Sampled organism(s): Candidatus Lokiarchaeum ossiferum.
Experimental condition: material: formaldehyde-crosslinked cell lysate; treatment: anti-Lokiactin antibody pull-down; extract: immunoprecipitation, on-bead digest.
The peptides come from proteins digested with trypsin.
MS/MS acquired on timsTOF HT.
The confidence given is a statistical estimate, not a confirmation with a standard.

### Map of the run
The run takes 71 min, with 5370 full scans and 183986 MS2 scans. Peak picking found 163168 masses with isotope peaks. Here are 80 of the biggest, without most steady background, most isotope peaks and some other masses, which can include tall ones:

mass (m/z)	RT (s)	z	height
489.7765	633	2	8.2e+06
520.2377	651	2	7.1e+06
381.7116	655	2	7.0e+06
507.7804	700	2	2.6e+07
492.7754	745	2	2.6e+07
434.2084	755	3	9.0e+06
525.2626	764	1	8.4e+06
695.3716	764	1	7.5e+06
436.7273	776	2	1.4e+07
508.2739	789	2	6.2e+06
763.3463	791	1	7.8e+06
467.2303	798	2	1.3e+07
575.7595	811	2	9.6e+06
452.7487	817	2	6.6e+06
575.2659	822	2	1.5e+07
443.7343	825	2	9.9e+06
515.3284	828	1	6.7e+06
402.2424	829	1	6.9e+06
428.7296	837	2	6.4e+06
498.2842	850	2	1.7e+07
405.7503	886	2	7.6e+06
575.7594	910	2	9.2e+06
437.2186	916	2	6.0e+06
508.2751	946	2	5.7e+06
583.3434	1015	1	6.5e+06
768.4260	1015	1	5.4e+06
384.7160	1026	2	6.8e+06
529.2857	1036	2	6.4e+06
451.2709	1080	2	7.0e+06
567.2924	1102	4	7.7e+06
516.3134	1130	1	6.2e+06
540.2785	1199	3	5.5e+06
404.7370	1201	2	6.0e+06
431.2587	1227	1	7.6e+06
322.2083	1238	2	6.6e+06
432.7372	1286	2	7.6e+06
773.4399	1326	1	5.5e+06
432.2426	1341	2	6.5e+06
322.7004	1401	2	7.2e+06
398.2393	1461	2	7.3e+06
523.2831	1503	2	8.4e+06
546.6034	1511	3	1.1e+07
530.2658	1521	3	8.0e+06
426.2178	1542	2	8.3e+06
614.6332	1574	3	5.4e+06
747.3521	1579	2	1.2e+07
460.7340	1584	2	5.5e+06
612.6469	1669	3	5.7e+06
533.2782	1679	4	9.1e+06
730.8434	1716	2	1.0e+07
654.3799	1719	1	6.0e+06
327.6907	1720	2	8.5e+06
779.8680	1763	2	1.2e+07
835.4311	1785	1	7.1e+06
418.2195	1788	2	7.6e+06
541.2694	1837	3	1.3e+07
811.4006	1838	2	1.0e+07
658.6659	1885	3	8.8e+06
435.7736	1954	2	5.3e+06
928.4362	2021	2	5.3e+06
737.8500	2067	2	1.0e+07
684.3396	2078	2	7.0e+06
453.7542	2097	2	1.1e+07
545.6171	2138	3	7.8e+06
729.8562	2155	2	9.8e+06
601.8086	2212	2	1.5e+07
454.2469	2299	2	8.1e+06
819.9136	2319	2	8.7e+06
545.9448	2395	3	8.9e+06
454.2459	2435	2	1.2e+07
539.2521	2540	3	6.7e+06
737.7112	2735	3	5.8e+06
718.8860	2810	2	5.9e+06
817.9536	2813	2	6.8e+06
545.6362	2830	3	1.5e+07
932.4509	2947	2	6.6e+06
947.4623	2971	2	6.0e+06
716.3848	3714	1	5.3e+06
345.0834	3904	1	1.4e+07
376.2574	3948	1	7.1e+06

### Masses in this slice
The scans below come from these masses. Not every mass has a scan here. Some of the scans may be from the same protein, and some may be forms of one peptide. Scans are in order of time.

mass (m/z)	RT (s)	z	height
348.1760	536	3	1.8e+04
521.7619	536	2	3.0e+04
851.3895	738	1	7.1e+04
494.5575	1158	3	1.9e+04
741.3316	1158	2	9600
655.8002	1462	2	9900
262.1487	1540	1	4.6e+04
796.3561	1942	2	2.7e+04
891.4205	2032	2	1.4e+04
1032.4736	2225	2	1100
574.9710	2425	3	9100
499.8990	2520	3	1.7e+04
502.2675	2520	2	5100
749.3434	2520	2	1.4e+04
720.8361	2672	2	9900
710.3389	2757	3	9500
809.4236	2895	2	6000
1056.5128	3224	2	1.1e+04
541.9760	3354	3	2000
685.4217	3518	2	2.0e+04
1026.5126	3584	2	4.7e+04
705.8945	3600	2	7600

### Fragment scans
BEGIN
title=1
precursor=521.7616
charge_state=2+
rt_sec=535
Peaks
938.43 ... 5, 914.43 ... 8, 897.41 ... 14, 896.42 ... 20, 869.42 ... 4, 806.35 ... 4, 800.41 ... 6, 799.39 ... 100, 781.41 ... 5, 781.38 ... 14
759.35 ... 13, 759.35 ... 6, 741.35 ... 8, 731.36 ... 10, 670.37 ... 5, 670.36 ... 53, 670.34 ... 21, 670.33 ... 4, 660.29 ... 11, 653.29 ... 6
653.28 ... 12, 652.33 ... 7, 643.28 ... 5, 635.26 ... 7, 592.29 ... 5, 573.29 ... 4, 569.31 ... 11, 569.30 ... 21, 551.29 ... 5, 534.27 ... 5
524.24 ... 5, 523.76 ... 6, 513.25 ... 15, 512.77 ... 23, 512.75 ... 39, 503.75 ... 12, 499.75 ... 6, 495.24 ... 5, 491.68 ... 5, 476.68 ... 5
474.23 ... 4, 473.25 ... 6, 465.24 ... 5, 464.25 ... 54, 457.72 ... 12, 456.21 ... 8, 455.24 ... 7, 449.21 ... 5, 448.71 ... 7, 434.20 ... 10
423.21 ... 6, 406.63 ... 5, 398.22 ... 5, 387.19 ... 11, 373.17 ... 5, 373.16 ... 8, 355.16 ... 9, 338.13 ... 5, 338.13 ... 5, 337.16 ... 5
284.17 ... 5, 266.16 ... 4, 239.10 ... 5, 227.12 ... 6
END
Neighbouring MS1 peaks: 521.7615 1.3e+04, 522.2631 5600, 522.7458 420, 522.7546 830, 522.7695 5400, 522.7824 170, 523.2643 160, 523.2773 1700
Assignment: DKETGEVHK 99%
Protein: pyruvate synthase (NEF87_002875, A0ABY6HSU5)
Marked peaks:
284.17 → y2
569.30 → y5
670.36 → y6
799.39 → y7
464.25 → y8(2+)
373.17 → b3
474.23 → b4
660.29 → b6
759.35 → b7
896.42 → b8
448.71 → b8(2+)
266.16 → y2-H2O
551.29 → y5-H2O
652.33 → y6-H2O
781.38 → y7-H2O
455.24 → y8-H2O(2+)
355.16 → b3-H2O
456.21 → b4-H2O
741.35 → b7-H2O
731.36 → a7
512.75 → precursor-H2O(2+)
513.25 → precursor-NH3(2+)
387.19 → TGEV internal

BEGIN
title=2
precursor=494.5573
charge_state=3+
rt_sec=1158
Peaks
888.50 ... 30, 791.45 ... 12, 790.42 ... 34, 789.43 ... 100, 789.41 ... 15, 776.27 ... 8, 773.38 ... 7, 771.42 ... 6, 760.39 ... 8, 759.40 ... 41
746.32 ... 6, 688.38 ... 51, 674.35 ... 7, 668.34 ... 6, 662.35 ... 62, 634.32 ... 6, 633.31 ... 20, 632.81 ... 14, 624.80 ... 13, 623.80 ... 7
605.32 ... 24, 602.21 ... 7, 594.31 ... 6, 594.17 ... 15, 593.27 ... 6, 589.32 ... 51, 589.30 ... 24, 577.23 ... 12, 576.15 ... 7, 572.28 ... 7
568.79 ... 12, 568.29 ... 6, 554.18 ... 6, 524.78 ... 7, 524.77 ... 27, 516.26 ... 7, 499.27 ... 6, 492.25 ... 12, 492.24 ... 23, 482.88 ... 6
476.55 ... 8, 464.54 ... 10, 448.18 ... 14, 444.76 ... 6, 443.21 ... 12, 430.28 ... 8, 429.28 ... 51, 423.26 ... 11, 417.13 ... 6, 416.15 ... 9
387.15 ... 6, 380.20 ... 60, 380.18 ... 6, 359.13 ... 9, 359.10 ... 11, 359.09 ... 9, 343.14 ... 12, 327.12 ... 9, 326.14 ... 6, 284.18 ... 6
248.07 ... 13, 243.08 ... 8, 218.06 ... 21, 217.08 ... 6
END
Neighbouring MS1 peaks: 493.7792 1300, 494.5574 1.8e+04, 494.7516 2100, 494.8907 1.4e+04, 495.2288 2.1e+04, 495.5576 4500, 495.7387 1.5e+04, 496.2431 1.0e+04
Assignment: GC[+57.0215]ESC[+57.0215]VTVC[+57.0215]PGKK 99%
Protein: pyruvate synthase (NEF87_002875, A0ABY6HSU5)
Marked peaks:
429.28 → y4
589.32 → y5
688.38 → y6
789.43 → y7
888.50 → y8
444.76 → y8(2+)
524.77 → y9(2+)
568.29 → y10(2+)
632.81 → y11(2+)
218.06 → b2
594.17 → b5
572.28 → y5-NH3
771.42 → y7-H2O
516.26 → y9-NH3(2+)
623.80 → y11-H2O(2+)
576.15 → b5-H2O
776.27 → b7-H2O
443.21 → C[+57.0215]PGK internal
633.31 → y11(2+) M+1
Further peaks fit a co-eluting peptide: DDPGLSTER [z=2] - y4 492.25, y5 605.32, y6 662.35, y7 759.40

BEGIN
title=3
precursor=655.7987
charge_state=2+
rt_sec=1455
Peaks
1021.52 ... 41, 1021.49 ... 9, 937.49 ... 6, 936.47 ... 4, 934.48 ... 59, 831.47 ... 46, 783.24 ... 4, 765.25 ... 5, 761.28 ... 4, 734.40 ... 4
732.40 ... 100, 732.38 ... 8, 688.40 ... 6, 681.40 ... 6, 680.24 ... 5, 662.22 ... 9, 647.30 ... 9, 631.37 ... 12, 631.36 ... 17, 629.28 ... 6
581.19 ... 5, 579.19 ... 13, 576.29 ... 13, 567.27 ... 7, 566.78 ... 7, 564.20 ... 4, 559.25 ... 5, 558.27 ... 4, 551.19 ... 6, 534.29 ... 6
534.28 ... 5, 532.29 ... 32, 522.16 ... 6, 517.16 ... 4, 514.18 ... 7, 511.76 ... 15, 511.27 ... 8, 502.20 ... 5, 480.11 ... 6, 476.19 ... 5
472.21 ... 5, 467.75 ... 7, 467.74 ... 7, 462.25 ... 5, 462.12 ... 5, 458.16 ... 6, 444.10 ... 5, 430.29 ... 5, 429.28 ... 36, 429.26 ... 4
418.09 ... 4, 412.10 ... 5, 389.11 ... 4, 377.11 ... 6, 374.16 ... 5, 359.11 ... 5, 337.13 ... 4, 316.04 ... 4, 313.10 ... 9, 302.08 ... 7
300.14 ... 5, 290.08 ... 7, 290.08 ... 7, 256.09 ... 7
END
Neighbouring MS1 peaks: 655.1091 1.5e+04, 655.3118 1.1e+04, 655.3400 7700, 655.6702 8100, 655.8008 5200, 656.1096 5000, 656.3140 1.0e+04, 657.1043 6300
Assignment: GCESCVTVCPGKK 99%
Protein: pyruvate synthase (NEF87_002875, A0ABY6HSU5)
Marked peaks:
429.28 → y4
532.29 → y5
631.36 → y6
732.40 → y7
831.47 → y8
934.48 → y9
467.74 → y9(2+)
1021.52 → y10
511.27 → y10(2+)
290.08 → b3
377.11 → b4
579.19 → b6
680.24 → b7
566.78 → y11-H2O(2+)
567.27 → y11-NH3(2+)
359.11 → b4-H2O
662.22 → b7-H2O
300.14 → VCP internal

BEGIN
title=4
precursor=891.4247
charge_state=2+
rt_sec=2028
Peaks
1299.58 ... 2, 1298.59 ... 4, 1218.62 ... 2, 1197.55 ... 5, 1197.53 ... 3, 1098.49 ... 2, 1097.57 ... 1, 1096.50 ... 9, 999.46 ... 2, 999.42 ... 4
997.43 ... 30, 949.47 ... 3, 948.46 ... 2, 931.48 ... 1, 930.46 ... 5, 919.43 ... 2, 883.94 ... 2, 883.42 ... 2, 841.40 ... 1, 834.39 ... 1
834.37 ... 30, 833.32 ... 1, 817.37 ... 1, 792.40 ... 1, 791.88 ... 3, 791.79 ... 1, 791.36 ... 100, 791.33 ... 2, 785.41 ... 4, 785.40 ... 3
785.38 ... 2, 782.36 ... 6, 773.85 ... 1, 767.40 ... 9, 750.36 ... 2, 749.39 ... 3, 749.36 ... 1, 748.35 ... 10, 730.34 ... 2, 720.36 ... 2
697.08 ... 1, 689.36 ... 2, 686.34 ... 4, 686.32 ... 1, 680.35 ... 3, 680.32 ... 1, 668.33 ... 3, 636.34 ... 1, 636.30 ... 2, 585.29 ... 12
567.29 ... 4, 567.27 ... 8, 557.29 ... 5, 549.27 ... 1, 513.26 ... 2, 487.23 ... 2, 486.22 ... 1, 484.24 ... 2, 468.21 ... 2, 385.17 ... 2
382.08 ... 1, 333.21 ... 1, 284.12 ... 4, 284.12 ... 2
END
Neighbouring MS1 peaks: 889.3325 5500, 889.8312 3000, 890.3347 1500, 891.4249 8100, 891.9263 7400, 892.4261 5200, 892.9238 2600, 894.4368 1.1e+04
Assignment: TVPDATTVYPC[+57.0215]DESVK 90%
Protein: pyruvate synthase (NEF87_002875, A0ABY6HSU5)
Marked peaks:
333.21 → y3
834.37 → y7
997.43 → y8
1096.50 → y9
1197.55 → y10
1298.59 → y11
791.36 → y14(2+)
484.24 → b5
585.29 → b6
686.34 → b7
785.40 → b8
948.46 → b9
782.36 → y14-H2O(2+)
567.27 → b6-H2O
668.33 → b7-H2O
767.40 → b8-H2O
930.46 → b9-H2O
557.29 → a6
284.12 → PDA internal
385.17 → PDAT internal
486.22 → PDATT internal

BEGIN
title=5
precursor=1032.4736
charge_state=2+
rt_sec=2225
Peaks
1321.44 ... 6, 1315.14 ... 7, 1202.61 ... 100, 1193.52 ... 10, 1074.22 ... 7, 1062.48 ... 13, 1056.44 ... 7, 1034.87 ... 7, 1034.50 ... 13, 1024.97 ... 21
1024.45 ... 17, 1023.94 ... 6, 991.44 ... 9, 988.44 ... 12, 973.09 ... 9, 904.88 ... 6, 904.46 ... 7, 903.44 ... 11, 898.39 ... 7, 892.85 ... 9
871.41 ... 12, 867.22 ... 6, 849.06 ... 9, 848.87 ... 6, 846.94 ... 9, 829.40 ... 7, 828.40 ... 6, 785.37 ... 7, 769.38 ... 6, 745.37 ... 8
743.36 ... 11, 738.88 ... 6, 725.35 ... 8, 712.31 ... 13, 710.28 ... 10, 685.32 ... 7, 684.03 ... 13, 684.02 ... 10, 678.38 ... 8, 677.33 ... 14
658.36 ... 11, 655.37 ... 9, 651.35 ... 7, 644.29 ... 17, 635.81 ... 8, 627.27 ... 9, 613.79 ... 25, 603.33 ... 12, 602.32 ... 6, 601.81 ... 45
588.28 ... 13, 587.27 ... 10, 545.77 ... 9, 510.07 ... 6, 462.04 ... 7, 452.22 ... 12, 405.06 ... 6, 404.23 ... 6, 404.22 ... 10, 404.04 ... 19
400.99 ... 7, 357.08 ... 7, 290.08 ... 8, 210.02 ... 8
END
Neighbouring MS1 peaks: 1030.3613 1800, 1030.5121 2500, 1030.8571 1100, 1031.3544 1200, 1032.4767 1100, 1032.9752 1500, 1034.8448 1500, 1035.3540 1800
Assignment: GVVDESGVQMAQDADASASRA 90%
Protein: Uncharacterized protein (NEF87_004462, A0ABY6HZ79)
Marked peaks:
404.23 → y4
677.33 → y7
991.44 → y10
1062.48 → y11
1193.52 → y12
904.88 → y18(2+)
587.27 → b6
644.29 → b7
743.36 → b8
871.41 → b9
725.35 → b8-H2O
1023.94 → precursor-NH3(2+)

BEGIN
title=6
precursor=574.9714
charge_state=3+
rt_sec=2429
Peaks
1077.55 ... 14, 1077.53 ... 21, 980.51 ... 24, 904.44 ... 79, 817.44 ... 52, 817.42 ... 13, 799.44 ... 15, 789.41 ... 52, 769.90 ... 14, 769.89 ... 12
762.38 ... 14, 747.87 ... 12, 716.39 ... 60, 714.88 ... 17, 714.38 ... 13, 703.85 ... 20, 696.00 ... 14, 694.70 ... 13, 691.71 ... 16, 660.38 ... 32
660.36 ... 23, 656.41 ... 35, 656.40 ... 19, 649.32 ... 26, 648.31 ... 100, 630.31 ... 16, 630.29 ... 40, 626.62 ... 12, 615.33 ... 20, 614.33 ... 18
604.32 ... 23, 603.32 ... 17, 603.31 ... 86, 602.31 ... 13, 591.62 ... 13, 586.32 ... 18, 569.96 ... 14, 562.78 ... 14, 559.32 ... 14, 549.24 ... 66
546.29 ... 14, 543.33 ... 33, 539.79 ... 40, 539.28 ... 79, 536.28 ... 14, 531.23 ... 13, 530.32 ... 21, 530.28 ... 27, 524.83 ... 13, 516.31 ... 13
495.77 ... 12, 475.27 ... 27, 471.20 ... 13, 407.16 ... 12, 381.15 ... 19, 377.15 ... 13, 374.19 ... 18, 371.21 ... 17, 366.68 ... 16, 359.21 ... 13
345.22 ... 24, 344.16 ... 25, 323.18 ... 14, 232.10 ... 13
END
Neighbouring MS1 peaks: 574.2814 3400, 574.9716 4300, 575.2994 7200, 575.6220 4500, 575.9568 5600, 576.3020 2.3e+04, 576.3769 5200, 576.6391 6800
Assignment: GKFPILYDETNQVAK 95%
Protein: Alkyl hydroperoxide reductase subunit C/ Thiol specific antioxidant domain-containing protein (NEF87_000911, A0ABY6HQ03)
Marked peaks:
559.32 → y5
660.38 → y6
789.41 → y7
904.44 → y8
543.33 → b5
656.41 → b6
703.85 → b12(2+)
Further peaks fit a co-eluting peptide: EHNPAVPYTIEEIGR [z=3] - y3 345.22, b5 549.24, b6 648.31, y7 817.44, y8 980.51, y9 1077.55

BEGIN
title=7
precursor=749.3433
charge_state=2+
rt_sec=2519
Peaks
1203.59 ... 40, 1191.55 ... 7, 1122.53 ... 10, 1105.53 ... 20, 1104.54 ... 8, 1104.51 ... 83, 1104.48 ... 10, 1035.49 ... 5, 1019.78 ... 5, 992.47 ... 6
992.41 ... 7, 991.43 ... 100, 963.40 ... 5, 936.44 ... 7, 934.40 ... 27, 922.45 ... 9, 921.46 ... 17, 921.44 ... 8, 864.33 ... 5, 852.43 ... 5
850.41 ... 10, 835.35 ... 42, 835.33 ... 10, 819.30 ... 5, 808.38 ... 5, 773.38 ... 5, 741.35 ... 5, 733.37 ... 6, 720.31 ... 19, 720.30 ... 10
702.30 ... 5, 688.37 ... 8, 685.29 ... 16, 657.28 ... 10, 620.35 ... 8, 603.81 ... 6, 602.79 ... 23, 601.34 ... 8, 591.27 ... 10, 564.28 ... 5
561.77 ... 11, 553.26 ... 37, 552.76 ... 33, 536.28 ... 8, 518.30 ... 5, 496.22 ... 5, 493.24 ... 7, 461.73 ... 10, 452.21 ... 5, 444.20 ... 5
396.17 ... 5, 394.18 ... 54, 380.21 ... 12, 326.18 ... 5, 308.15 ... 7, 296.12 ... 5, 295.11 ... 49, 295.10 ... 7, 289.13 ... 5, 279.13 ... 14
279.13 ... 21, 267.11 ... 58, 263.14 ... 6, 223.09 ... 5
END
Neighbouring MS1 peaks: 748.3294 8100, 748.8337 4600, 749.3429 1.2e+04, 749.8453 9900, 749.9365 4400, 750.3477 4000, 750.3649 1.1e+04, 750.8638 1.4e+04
Assignment: MYVIGVDEFHC[+57.0215]K 99%
Protein: pyruvate synthase (NEF87_002875, A0ABY6HSU5)
Marked peaks:
444.20 → y3
591.27 → y4
720.31 → y5
835.35 → y6
934.40 → y7
991.43 → y8
496.22 → y8(2+)
1104.51 → y9
552.76 → y9(2+)
1203.59 → y10
295.11 → b2
394.18 → b3
564.28 → b5
1191.55 → b10
702.30 → y5-H2O
267.11 → a2
553.26 → y9(2+) M+1

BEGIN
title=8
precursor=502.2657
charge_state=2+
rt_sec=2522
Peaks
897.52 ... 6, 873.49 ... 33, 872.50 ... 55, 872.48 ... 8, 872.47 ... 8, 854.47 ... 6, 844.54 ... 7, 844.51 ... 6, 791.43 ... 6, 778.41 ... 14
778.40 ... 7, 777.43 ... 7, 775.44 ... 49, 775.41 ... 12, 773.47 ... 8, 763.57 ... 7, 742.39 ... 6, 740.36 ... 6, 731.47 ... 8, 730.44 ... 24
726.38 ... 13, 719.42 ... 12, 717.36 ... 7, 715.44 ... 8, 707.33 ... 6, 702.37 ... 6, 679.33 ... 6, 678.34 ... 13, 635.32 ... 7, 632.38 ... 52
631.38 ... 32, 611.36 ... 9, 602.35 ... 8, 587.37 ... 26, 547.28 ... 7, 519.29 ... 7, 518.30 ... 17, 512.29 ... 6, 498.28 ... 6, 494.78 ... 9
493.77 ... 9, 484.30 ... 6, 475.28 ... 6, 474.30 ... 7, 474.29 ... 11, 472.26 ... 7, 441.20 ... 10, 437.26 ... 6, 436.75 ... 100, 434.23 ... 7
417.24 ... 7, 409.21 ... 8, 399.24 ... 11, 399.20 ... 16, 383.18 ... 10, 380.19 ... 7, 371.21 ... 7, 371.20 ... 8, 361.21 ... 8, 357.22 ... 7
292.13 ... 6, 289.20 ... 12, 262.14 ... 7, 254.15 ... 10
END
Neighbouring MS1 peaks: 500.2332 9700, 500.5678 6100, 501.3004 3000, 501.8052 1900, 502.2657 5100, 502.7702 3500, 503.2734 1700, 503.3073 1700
Assignment: MPGMLIVDK 99%
Protein: Alkyl hydroperoxide reductase subunit C/ Thiol specific antioxidant domain-containing protein (NEF87_000911, A0ABY6HQ03)
Marked peaks:
262.14 → y2
361.21 → y3
474.29 → y4
587.37 → y5
775.44 → y7
872.50 → y8
436.75 → y8(2+)
742.39 → b7
854.47 → y8-H2O
512.29 → PGMLI internal
611.36 → PGMLIV internal

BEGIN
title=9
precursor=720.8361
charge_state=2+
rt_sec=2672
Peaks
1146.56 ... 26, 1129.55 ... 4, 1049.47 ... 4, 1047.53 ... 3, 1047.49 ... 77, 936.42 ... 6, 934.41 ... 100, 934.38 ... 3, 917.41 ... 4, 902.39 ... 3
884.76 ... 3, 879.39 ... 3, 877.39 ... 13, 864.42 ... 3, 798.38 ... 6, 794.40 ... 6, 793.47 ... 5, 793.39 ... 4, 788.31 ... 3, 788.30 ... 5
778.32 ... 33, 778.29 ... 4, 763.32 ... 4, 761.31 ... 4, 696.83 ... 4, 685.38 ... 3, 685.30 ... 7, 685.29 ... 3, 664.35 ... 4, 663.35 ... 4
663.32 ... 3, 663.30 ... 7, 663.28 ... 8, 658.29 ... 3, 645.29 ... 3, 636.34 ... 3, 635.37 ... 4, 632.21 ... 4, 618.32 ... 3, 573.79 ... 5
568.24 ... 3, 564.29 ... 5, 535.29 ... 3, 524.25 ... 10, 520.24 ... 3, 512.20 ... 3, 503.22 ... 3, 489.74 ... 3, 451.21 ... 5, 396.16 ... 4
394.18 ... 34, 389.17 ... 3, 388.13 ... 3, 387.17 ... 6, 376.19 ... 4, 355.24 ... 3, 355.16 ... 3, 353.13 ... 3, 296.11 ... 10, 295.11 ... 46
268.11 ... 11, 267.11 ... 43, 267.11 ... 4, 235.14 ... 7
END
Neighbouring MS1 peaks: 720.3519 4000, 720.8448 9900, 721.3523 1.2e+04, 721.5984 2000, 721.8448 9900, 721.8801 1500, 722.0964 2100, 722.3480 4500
Relative to scan 7, this peptide measures about 57.01 Da lighter. Recurring here: scan 7's b2 and b3. Shifted by that mass: scan 7's y3 to 387.17, y5 to 663.30, y6 to 778.32, y7 to 877.39, y8 to 934.41.
Assignment: MYVIGVDEFHCK 99%
Protein: pyruvate synthase (NEF87_002875, A0ABY6HSU5)
Marked peaks:
387.17 → y3
663.30 → y5
778.32 → y6
877.39 → y7
934.41 → y8
1047.49 → y9
524.25 → y9(2+)
1146.56 → y10
573.79 → y10(2+)
295.11 → b2
394.18 → b3
564.29 → b5
663.35 → b6
645.29 → y5-H2O
1129.55 → y10-NH3
267.11 → a2

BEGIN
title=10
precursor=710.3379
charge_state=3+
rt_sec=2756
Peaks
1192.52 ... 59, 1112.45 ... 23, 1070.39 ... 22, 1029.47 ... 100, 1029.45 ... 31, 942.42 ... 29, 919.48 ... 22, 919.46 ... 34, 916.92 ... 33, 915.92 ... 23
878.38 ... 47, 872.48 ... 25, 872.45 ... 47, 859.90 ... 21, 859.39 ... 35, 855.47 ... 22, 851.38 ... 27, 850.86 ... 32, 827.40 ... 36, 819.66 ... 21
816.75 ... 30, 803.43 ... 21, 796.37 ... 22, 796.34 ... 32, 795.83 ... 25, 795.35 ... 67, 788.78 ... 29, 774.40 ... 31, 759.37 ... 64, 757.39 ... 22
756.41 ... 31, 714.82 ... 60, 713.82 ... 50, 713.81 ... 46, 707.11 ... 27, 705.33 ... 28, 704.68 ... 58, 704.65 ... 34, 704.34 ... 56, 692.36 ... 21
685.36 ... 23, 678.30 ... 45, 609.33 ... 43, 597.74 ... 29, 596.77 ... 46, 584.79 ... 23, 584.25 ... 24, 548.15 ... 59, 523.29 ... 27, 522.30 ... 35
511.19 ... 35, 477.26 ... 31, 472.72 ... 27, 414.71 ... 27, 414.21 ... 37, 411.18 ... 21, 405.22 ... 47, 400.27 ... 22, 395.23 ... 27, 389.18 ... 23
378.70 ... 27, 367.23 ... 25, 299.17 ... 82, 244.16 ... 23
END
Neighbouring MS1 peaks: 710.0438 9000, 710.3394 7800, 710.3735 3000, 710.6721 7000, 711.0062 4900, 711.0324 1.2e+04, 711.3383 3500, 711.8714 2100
Assignment: QGIIQYAYYSDSMHDIPK 99%
Protein: Alkyl hydroperoxide reductase subunit C/ Thiol specific antioxidant domain-containing protein (NEF87_000911, A0ABY6HQ03)
Marked peaks:
244.16 → y2
609.33 → y5
827.40 → y7
414.21 → y7(2+)
942.42 → y8
1029.47 → y9
1192.52 → y10
596.77 → y10(2+)
678.30 → y11(2+)
713.82 → y12(2+)
795.35 → y13(2+)
859.39 → y14(2+)
915.92 → y15(2+)
299.17 → b3
850.86 → y14-NH3(2+)
395.23 → b4-NH3
522.30 → b5-H2O
523.29 → b5-NH3
685.36 → b6-H2O
756.41 → b7-H2O
757.39 → b7-NH3
919.46 → b8-H2O
878.38 → b15-NH3(2+)
704.34 → precursor-H2O(3+)
704.65 → precursor-NH3(3+)

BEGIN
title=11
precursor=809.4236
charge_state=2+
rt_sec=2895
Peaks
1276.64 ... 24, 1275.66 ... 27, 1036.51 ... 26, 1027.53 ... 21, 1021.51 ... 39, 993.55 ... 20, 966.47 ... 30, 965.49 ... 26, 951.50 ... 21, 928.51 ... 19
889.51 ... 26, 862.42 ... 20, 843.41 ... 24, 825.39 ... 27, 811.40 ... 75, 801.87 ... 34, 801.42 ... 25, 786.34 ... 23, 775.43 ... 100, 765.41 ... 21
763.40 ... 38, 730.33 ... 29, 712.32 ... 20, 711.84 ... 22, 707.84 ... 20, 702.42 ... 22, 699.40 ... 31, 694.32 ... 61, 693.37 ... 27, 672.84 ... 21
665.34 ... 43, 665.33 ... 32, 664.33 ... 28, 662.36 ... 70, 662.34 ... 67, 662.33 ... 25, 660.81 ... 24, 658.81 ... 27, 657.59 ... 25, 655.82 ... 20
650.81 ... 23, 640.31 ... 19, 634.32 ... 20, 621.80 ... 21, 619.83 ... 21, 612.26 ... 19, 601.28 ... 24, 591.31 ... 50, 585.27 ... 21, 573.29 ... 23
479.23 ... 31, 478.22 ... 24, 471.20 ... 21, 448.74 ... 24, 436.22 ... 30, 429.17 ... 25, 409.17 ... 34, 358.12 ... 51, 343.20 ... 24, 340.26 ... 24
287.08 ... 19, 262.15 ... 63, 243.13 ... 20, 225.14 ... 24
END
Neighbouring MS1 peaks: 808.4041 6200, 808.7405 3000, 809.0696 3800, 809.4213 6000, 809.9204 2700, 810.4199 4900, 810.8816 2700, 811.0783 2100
Assignment: AGLTEEELLALESSR 99%
Protein: Uncharacterized protein (NEF87_004462, A0ABY6HZ79)
Marked peaks:
262.15 → y2
478.22 → y4
591.31 → y5
662.34 → y6
775.43 → y7
1275.66 → y11
343.20 → b4
601.28 → b6
730.33 → b7
843.41 → b8
1027.53 → b10
573.29 → y5-H2O
712.32 → b7-H2O
825.39 → b8-H2O

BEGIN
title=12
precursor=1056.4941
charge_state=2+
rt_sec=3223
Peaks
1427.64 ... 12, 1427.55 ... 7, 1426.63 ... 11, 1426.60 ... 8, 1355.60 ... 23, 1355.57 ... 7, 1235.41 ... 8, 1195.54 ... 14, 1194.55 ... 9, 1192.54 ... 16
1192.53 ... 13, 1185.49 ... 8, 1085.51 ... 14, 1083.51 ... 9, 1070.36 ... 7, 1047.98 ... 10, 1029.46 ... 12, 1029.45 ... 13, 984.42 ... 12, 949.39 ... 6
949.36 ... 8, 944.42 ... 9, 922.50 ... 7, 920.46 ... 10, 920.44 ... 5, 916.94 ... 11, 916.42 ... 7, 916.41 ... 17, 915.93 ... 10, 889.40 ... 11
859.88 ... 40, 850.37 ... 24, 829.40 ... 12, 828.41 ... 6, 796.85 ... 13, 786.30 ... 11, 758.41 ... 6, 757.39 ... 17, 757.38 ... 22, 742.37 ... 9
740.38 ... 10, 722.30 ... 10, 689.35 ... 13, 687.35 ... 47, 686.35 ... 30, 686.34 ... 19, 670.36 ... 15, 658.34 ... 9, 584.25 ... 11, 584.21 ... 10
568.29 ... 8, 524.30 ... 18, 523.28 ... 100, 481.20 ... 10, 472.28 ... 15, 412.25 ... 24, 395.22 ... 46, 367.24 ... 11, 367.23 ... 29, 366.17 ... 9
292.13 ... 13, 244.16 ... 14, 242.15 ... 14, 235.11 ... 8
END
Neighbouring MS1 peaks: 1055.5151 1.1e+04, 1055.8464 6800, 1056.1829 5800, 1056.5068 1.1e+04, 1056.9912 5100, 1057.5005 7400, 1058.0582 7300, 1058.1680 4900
Relative to scan 10, the neutral mass is about 17.02 Da lighter. Recurring here: scan 10's y2, y9, y10 and y15(2+).
Assignment: [-17.0265]-QGIIQYAYYSDSMHDIPK 99%
Protein: Alkyl hydroperoxide reductase subunit C/ Thiol specific antioxidant domain-containing protein (NEF87_000911, A0ABY6HQ03)
Marked peaks:
244.16 → y2
472.28 → y4
740.38 → y6
1029.46 → y9
1192.53 → y10
1355.60 → y11
1426.63 → y12
915.93 → y15(2+)
395.22 → b4
523.28 → b5
686.35 → b6
757.39 → b7
920.44 → b8
1083.51 → b9
850.37 → y14-H2O(2+)
1355.57 → b12-NH3
367.23 → a4
1047.98 → precursor-NH3(2+)
366.17 → HDI internal
1427.64 → y12 M+1

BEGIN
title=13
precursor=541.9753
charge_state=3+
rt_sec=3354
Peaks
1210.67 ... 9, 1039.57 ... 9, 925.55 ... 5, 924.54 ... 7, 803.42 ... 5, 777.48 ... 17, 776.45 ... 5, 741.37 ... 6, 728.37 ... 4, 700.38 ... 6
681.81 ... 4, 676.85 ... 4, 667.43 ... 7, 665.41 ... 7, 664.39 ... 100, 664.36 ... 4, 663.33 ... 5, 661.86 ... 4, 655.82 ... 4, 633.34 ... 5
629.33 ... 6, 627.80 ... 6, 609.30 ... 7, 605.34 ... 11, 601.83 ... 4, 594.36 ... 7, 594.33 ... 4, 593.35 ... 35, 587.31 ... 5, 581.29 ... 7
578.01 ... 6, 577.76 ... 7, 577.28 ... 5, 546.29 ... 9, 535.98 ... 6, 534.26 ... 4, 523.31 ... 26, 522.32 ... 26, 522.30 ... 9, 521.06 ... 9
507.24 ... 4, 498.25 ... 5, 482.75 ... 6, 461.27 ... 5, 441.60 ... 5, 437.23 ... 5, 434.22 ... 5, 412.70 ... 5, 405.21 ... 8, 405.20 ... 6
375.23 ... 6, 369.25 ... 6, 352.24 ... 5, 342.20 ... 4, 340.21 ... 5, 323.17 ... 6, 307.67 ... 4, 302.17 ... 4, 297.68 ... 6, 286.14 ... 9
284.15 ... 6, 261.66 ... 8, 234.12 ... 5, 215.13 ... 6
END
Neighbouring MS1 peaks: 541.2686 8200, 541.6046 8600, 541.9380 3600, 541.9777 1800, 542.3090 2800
Assignment: LSTLGLDFIAAPHLR 99%
Protein: ATP-cone domain-containing protein (NEF87_001764, A0ABY6HSN3)
Marked peaks:
522.32 → y4
261.66 → y4(2+)
593.35 → y5
664.39 → y6
777.48 → y7
924.54 → y8
1039.57 → y9
605.34 → y11(2+)
302.17 → b3
700.38 → b7
535.98 → precursor-H2O(3+)

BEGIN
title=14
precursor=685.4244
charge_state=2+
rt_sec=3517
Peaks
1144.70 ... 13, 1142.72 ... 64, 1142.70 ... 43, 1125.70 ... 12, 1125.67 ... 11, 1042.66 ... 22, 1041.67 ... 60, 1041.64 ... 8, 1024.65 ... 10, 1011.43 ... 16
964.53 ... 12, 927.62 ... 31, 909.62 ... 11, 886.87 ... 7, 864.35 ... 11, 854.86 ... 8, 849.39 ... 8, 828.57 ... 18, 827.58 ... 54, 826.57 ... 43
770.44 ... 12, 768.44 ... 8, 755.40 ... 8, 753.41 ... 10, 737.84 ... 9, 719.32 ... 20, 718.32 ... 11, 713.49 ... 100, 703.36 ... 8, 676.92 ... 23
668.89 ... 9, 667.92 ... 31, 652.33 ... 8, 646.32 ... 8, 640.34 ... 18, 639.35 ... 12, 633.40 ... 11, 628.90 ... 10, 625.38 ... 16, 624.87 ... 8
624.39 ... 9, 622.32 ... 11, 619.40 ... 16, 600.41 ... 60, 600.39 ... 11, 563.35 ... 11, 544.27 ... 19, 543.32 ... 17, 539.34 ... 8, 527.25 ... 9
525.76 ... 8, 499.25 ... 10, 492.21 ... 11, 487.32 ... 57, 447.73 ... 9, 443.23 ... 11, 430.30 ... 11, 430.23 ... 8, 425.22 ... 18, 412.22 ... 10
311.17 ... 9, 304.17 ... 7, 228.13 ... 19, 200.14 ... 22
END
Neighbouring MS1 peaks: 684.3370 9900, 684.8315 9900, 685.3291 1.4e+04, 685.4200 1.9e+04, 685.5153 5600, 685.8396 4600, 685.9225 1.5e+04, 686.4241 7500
Assignment: NITNTLILGALVK 99%
Protein: pyruvate synthase (NEF87_002875, A0ABY6HSU5)
Marked peaks:
430.30 → y4
487.32 → y5
600.41 → y6
713.49 → y7
826.57 → y8
927.62 → y9
1041.67 → y10
1142.72 → y11
228.13 → b2
443.23 → b4
544.27 → b5
770.44 → b7
909.62 → y9-H2O
1024.65 → y10-NH3
1125.70 → y11-NH3
563.35 → y11-NH3(2+)
619.40 → y12-H2O(2+)
311.17 → b3-H2O
425.22 → b4-H2O
527.25 → b5-NH3
639.35 → b6-H2O
640.34 → b6-NH3
753.41 → b7-NH3
200.14 → a2
676.92 → precursor-NH3(2+)
430.23 → ITNT internal

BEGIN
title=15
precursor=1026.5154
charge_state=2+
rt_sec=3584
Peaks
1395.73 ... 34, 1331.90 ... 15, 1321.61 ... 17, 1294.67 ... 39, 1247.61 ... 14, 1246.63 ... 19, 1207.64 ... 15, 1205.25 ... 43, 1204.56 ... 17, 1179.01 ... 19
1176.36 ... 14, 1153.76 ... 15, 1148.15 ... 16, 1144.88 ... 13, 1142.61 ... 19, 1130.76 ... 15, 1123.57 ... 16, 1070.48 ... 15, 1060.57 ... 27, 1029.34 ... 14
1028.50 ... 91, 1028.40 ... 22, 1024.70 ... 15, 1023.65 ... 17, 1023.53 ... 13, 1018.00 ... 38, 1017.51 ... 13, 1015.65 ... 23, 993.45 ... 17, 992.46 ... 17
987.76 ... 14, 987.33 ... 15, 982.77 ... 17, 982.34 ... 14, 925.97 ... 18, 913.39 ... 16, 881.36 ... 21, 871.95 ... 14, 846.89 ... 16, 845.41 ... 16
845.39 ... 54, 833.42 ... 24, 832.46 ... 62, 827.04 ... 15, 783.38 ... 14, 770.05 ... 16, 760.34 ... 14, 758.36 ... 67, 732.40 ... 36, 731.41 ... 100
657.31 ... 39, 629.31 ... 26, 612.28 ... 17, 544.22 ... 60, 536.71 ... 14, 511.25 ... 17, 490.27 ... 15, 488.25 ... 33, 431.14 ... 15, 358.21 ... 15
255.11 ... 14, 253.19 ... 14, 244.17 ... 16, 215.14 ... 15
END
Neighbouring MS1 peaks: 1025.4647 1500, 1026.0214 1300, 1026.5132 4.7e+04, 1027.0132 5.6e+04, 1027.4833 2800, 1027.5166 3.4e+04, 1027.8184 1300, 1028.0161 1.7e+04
Assignment: IGEEDLTSFDLTPYLNPK 99%
Protein: Uncharacterized protein (NEF87_001104, A0ABY6HQR5)
Marked peaks:
244.17 → y2
358.21 → y3
731.41 → y6
832.46 → y7
1060.57 → y9
1207.64 → y10
1294.67 → y11
1395.73 → y12
544.22 → b5
657.31 → b6
758.36 → b7
845.39 → b8
992.46 → b9
1321.61 → b12
629.31 → a6
1017.51 → precursor-H2O(2+)
1018.00 → precursor-NH3(2+)
488.25 → PYLN internal
993.45 → b9 M+1

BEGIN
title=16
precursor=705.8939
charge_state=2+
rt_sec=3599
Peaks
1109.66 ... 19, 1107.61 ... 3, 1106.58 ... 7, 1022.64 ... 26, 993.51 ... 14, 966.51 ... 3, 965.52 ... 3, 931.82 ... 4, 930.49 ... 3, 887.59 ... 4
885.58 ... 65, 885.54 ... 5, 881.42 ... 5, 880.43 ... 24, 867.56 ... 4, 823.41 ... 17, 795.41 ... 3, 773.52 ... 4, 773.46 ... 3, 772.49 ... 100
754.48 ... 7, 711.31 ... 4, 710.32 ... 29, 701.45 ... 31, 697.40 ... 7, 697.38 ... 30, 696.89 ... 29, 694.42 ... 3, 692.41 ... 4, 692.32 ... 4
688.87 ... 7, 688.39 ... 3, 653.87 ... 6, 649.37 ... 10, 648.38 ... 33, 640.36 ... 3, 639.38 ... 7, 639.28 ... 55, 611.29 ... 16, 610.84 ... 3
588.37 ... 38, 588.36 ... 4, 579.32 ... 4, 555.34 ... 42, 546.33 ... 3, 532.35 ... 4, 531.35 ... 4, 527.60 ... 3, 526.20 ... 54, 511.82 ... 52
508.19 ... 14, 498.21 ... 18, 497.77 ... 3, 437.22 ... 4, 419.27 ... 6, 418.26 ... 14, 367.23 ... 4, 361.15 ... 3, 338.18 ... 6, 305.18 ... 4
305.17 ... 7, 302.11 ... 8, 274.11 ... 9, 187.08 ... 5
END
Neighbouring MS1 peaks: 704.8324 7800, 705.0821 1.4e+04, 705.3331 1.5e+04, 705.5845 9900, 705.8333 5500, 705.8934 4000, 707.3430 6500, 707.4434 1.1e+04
Assignment: DWSHIALGLLGTK 99%
Protein: pyruvate synthase (NEF87_002875, A0ABY6HSU5)
Marked peaks:
305.18 → y3
418.26 → y4
531.35 → y5
588.37 → y6
701.45 → y7
772.49 → y8
885.58 → y9
1022.64 → y10
511.82 → y10(2+)
1109.66 → y11
555.34 → y11(2+)
648.38 → y12(2+)
302.11 → b2
526.20 → b4
639.28 → b5
710.32 → b6
823.41 → b7
880.43 → b8
993.51 → b9
1106.58 → b10
754.48 → y8-H2O
867.56 → y9-H2O
546.33 → y11-H2O(2+)
639.38 → y12-H2O(2+)
508.19 → b4-H2O
692.32 → b6-H2O
274.11 → a2
361.15 → a3
498.21 → a4
611.29 → a5
795.41 → a7
965.52 → a9
696.89 → precursor-H2O(2+)
697.38 → precursor-NH3(2+)
338.18 → SHI internal

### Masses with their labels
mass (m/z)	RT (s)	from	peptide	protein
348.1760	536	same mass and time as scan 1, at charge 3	DKETGEVHK	pyruvate synthase (A0ABY6HSU5)
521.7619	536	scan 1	DKETGEVHK	pyruvate synthase (A0ABY6HSU5)
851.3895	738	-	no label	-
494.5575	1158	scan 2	GC[+57.0215]ESC[+57.0215]VTVC[+57.0215]PGKK	pyruvate synthase (A0ABY6HSU5)
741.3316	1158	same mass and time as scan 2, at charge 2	GC[+57.0215]ESC[+57.0215]VTVC[+57.0215]PGKK	pyruvate synthase (A0ABY6HSU5)
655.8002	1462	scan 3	GCESCVTVCPGKK	pyruvate synthase (A0ABY6HSU5)
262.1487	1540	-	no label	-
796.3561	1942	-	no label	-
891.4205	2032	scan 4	TVPDATTVYPC[+57.0215]DESVK	pyruvate synthase (A0ABY6HSU5)
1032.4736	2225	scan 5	GVVDESGVQMAQDADASASRA	Uncharacterized protein (A0ABY6HZ79)
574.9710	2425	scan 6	GKFPILYDETNQVAK	Alkyl hydroperoxide reductase subunit C/ Thiol specific antioxidant domain-containing protein (A0ABY6HQ03)
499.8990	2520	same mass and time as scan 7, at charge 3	MYVIGVDEFHC[+57.0215]K	pyruvate synthase (A0ABY6HSU5)
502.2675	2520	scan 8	MPGMLIVDK	Alkyl hydroperoxide reductase subunit C/ Thiol specific antioxidant domain-containing protein (A0ABY6HQ03)
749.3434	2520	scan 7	MYVIGVDEFHC[+57.0215]K	pyruvate synthase (A0ABY6HSU5)
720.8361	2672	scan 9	MYVIGVDEFHCK	pyruvate synthase (A0ABY6HSU5)
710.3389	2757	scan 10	QGIIQYAYYSDSMHDIPK	Alkyl hydroperoxide reductase subunit C/ Thiol specific antioxidant domain-containing protein (A0ABY6HQ03)
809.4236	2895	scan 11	AGLTEEELLALESSR	Uncharacterized protein (A0ABY6HZ79)
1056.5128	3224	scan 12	[-17.0265]-QGIIQYAYYSDSMHDIPK	Alkyl hydroperoxide reductase subunit C/ Thiol specific antioxidant domain-containing protein (A0ABY6HQ03)
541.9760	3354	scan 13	LSTLGLDFIAAPHLR	ATP-cone domain-containing protein (A0ABY6HSN3)
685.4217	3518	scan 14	NITNTLILGALVK	pyruvate synthase (A0ABY6HSU5)
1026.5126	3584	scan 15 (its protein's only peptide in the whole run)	IGEEDLTSFDLTPYLNPK	Uncharacterized protein (A0ABY6HQR5) (rests on one peptide)
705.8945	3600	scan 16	DWSHIALGLLGTK	pyruvate synthase (A0ABY6HSU5)

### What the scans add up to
- Scans 1, 2, 3, 4, 7, 9, 14 and 16: 6 peptides of pyruvate synthase (NEF87_002875, A0ABY6HSU5). These scans cover residues 142-154, 187-202, 212-224 and 285-318 of its 326 residues.
- Scans 5 and 11: 2 peptides of Uncharacterized protein (NEF87_004462, A0ABY6HZ79). These scans cover residues 483-518 of its 518 residues.
- Scans 6, 8, 10 and 12: 3 peptides of Alkyl hydroperoxide reductase subunit C/ Thiol specific antioxidant domain-containing protein (NEF87_000911, A0ABY6HQ03). These scans cover residues 34-48 and 62-88 of its 102 residues.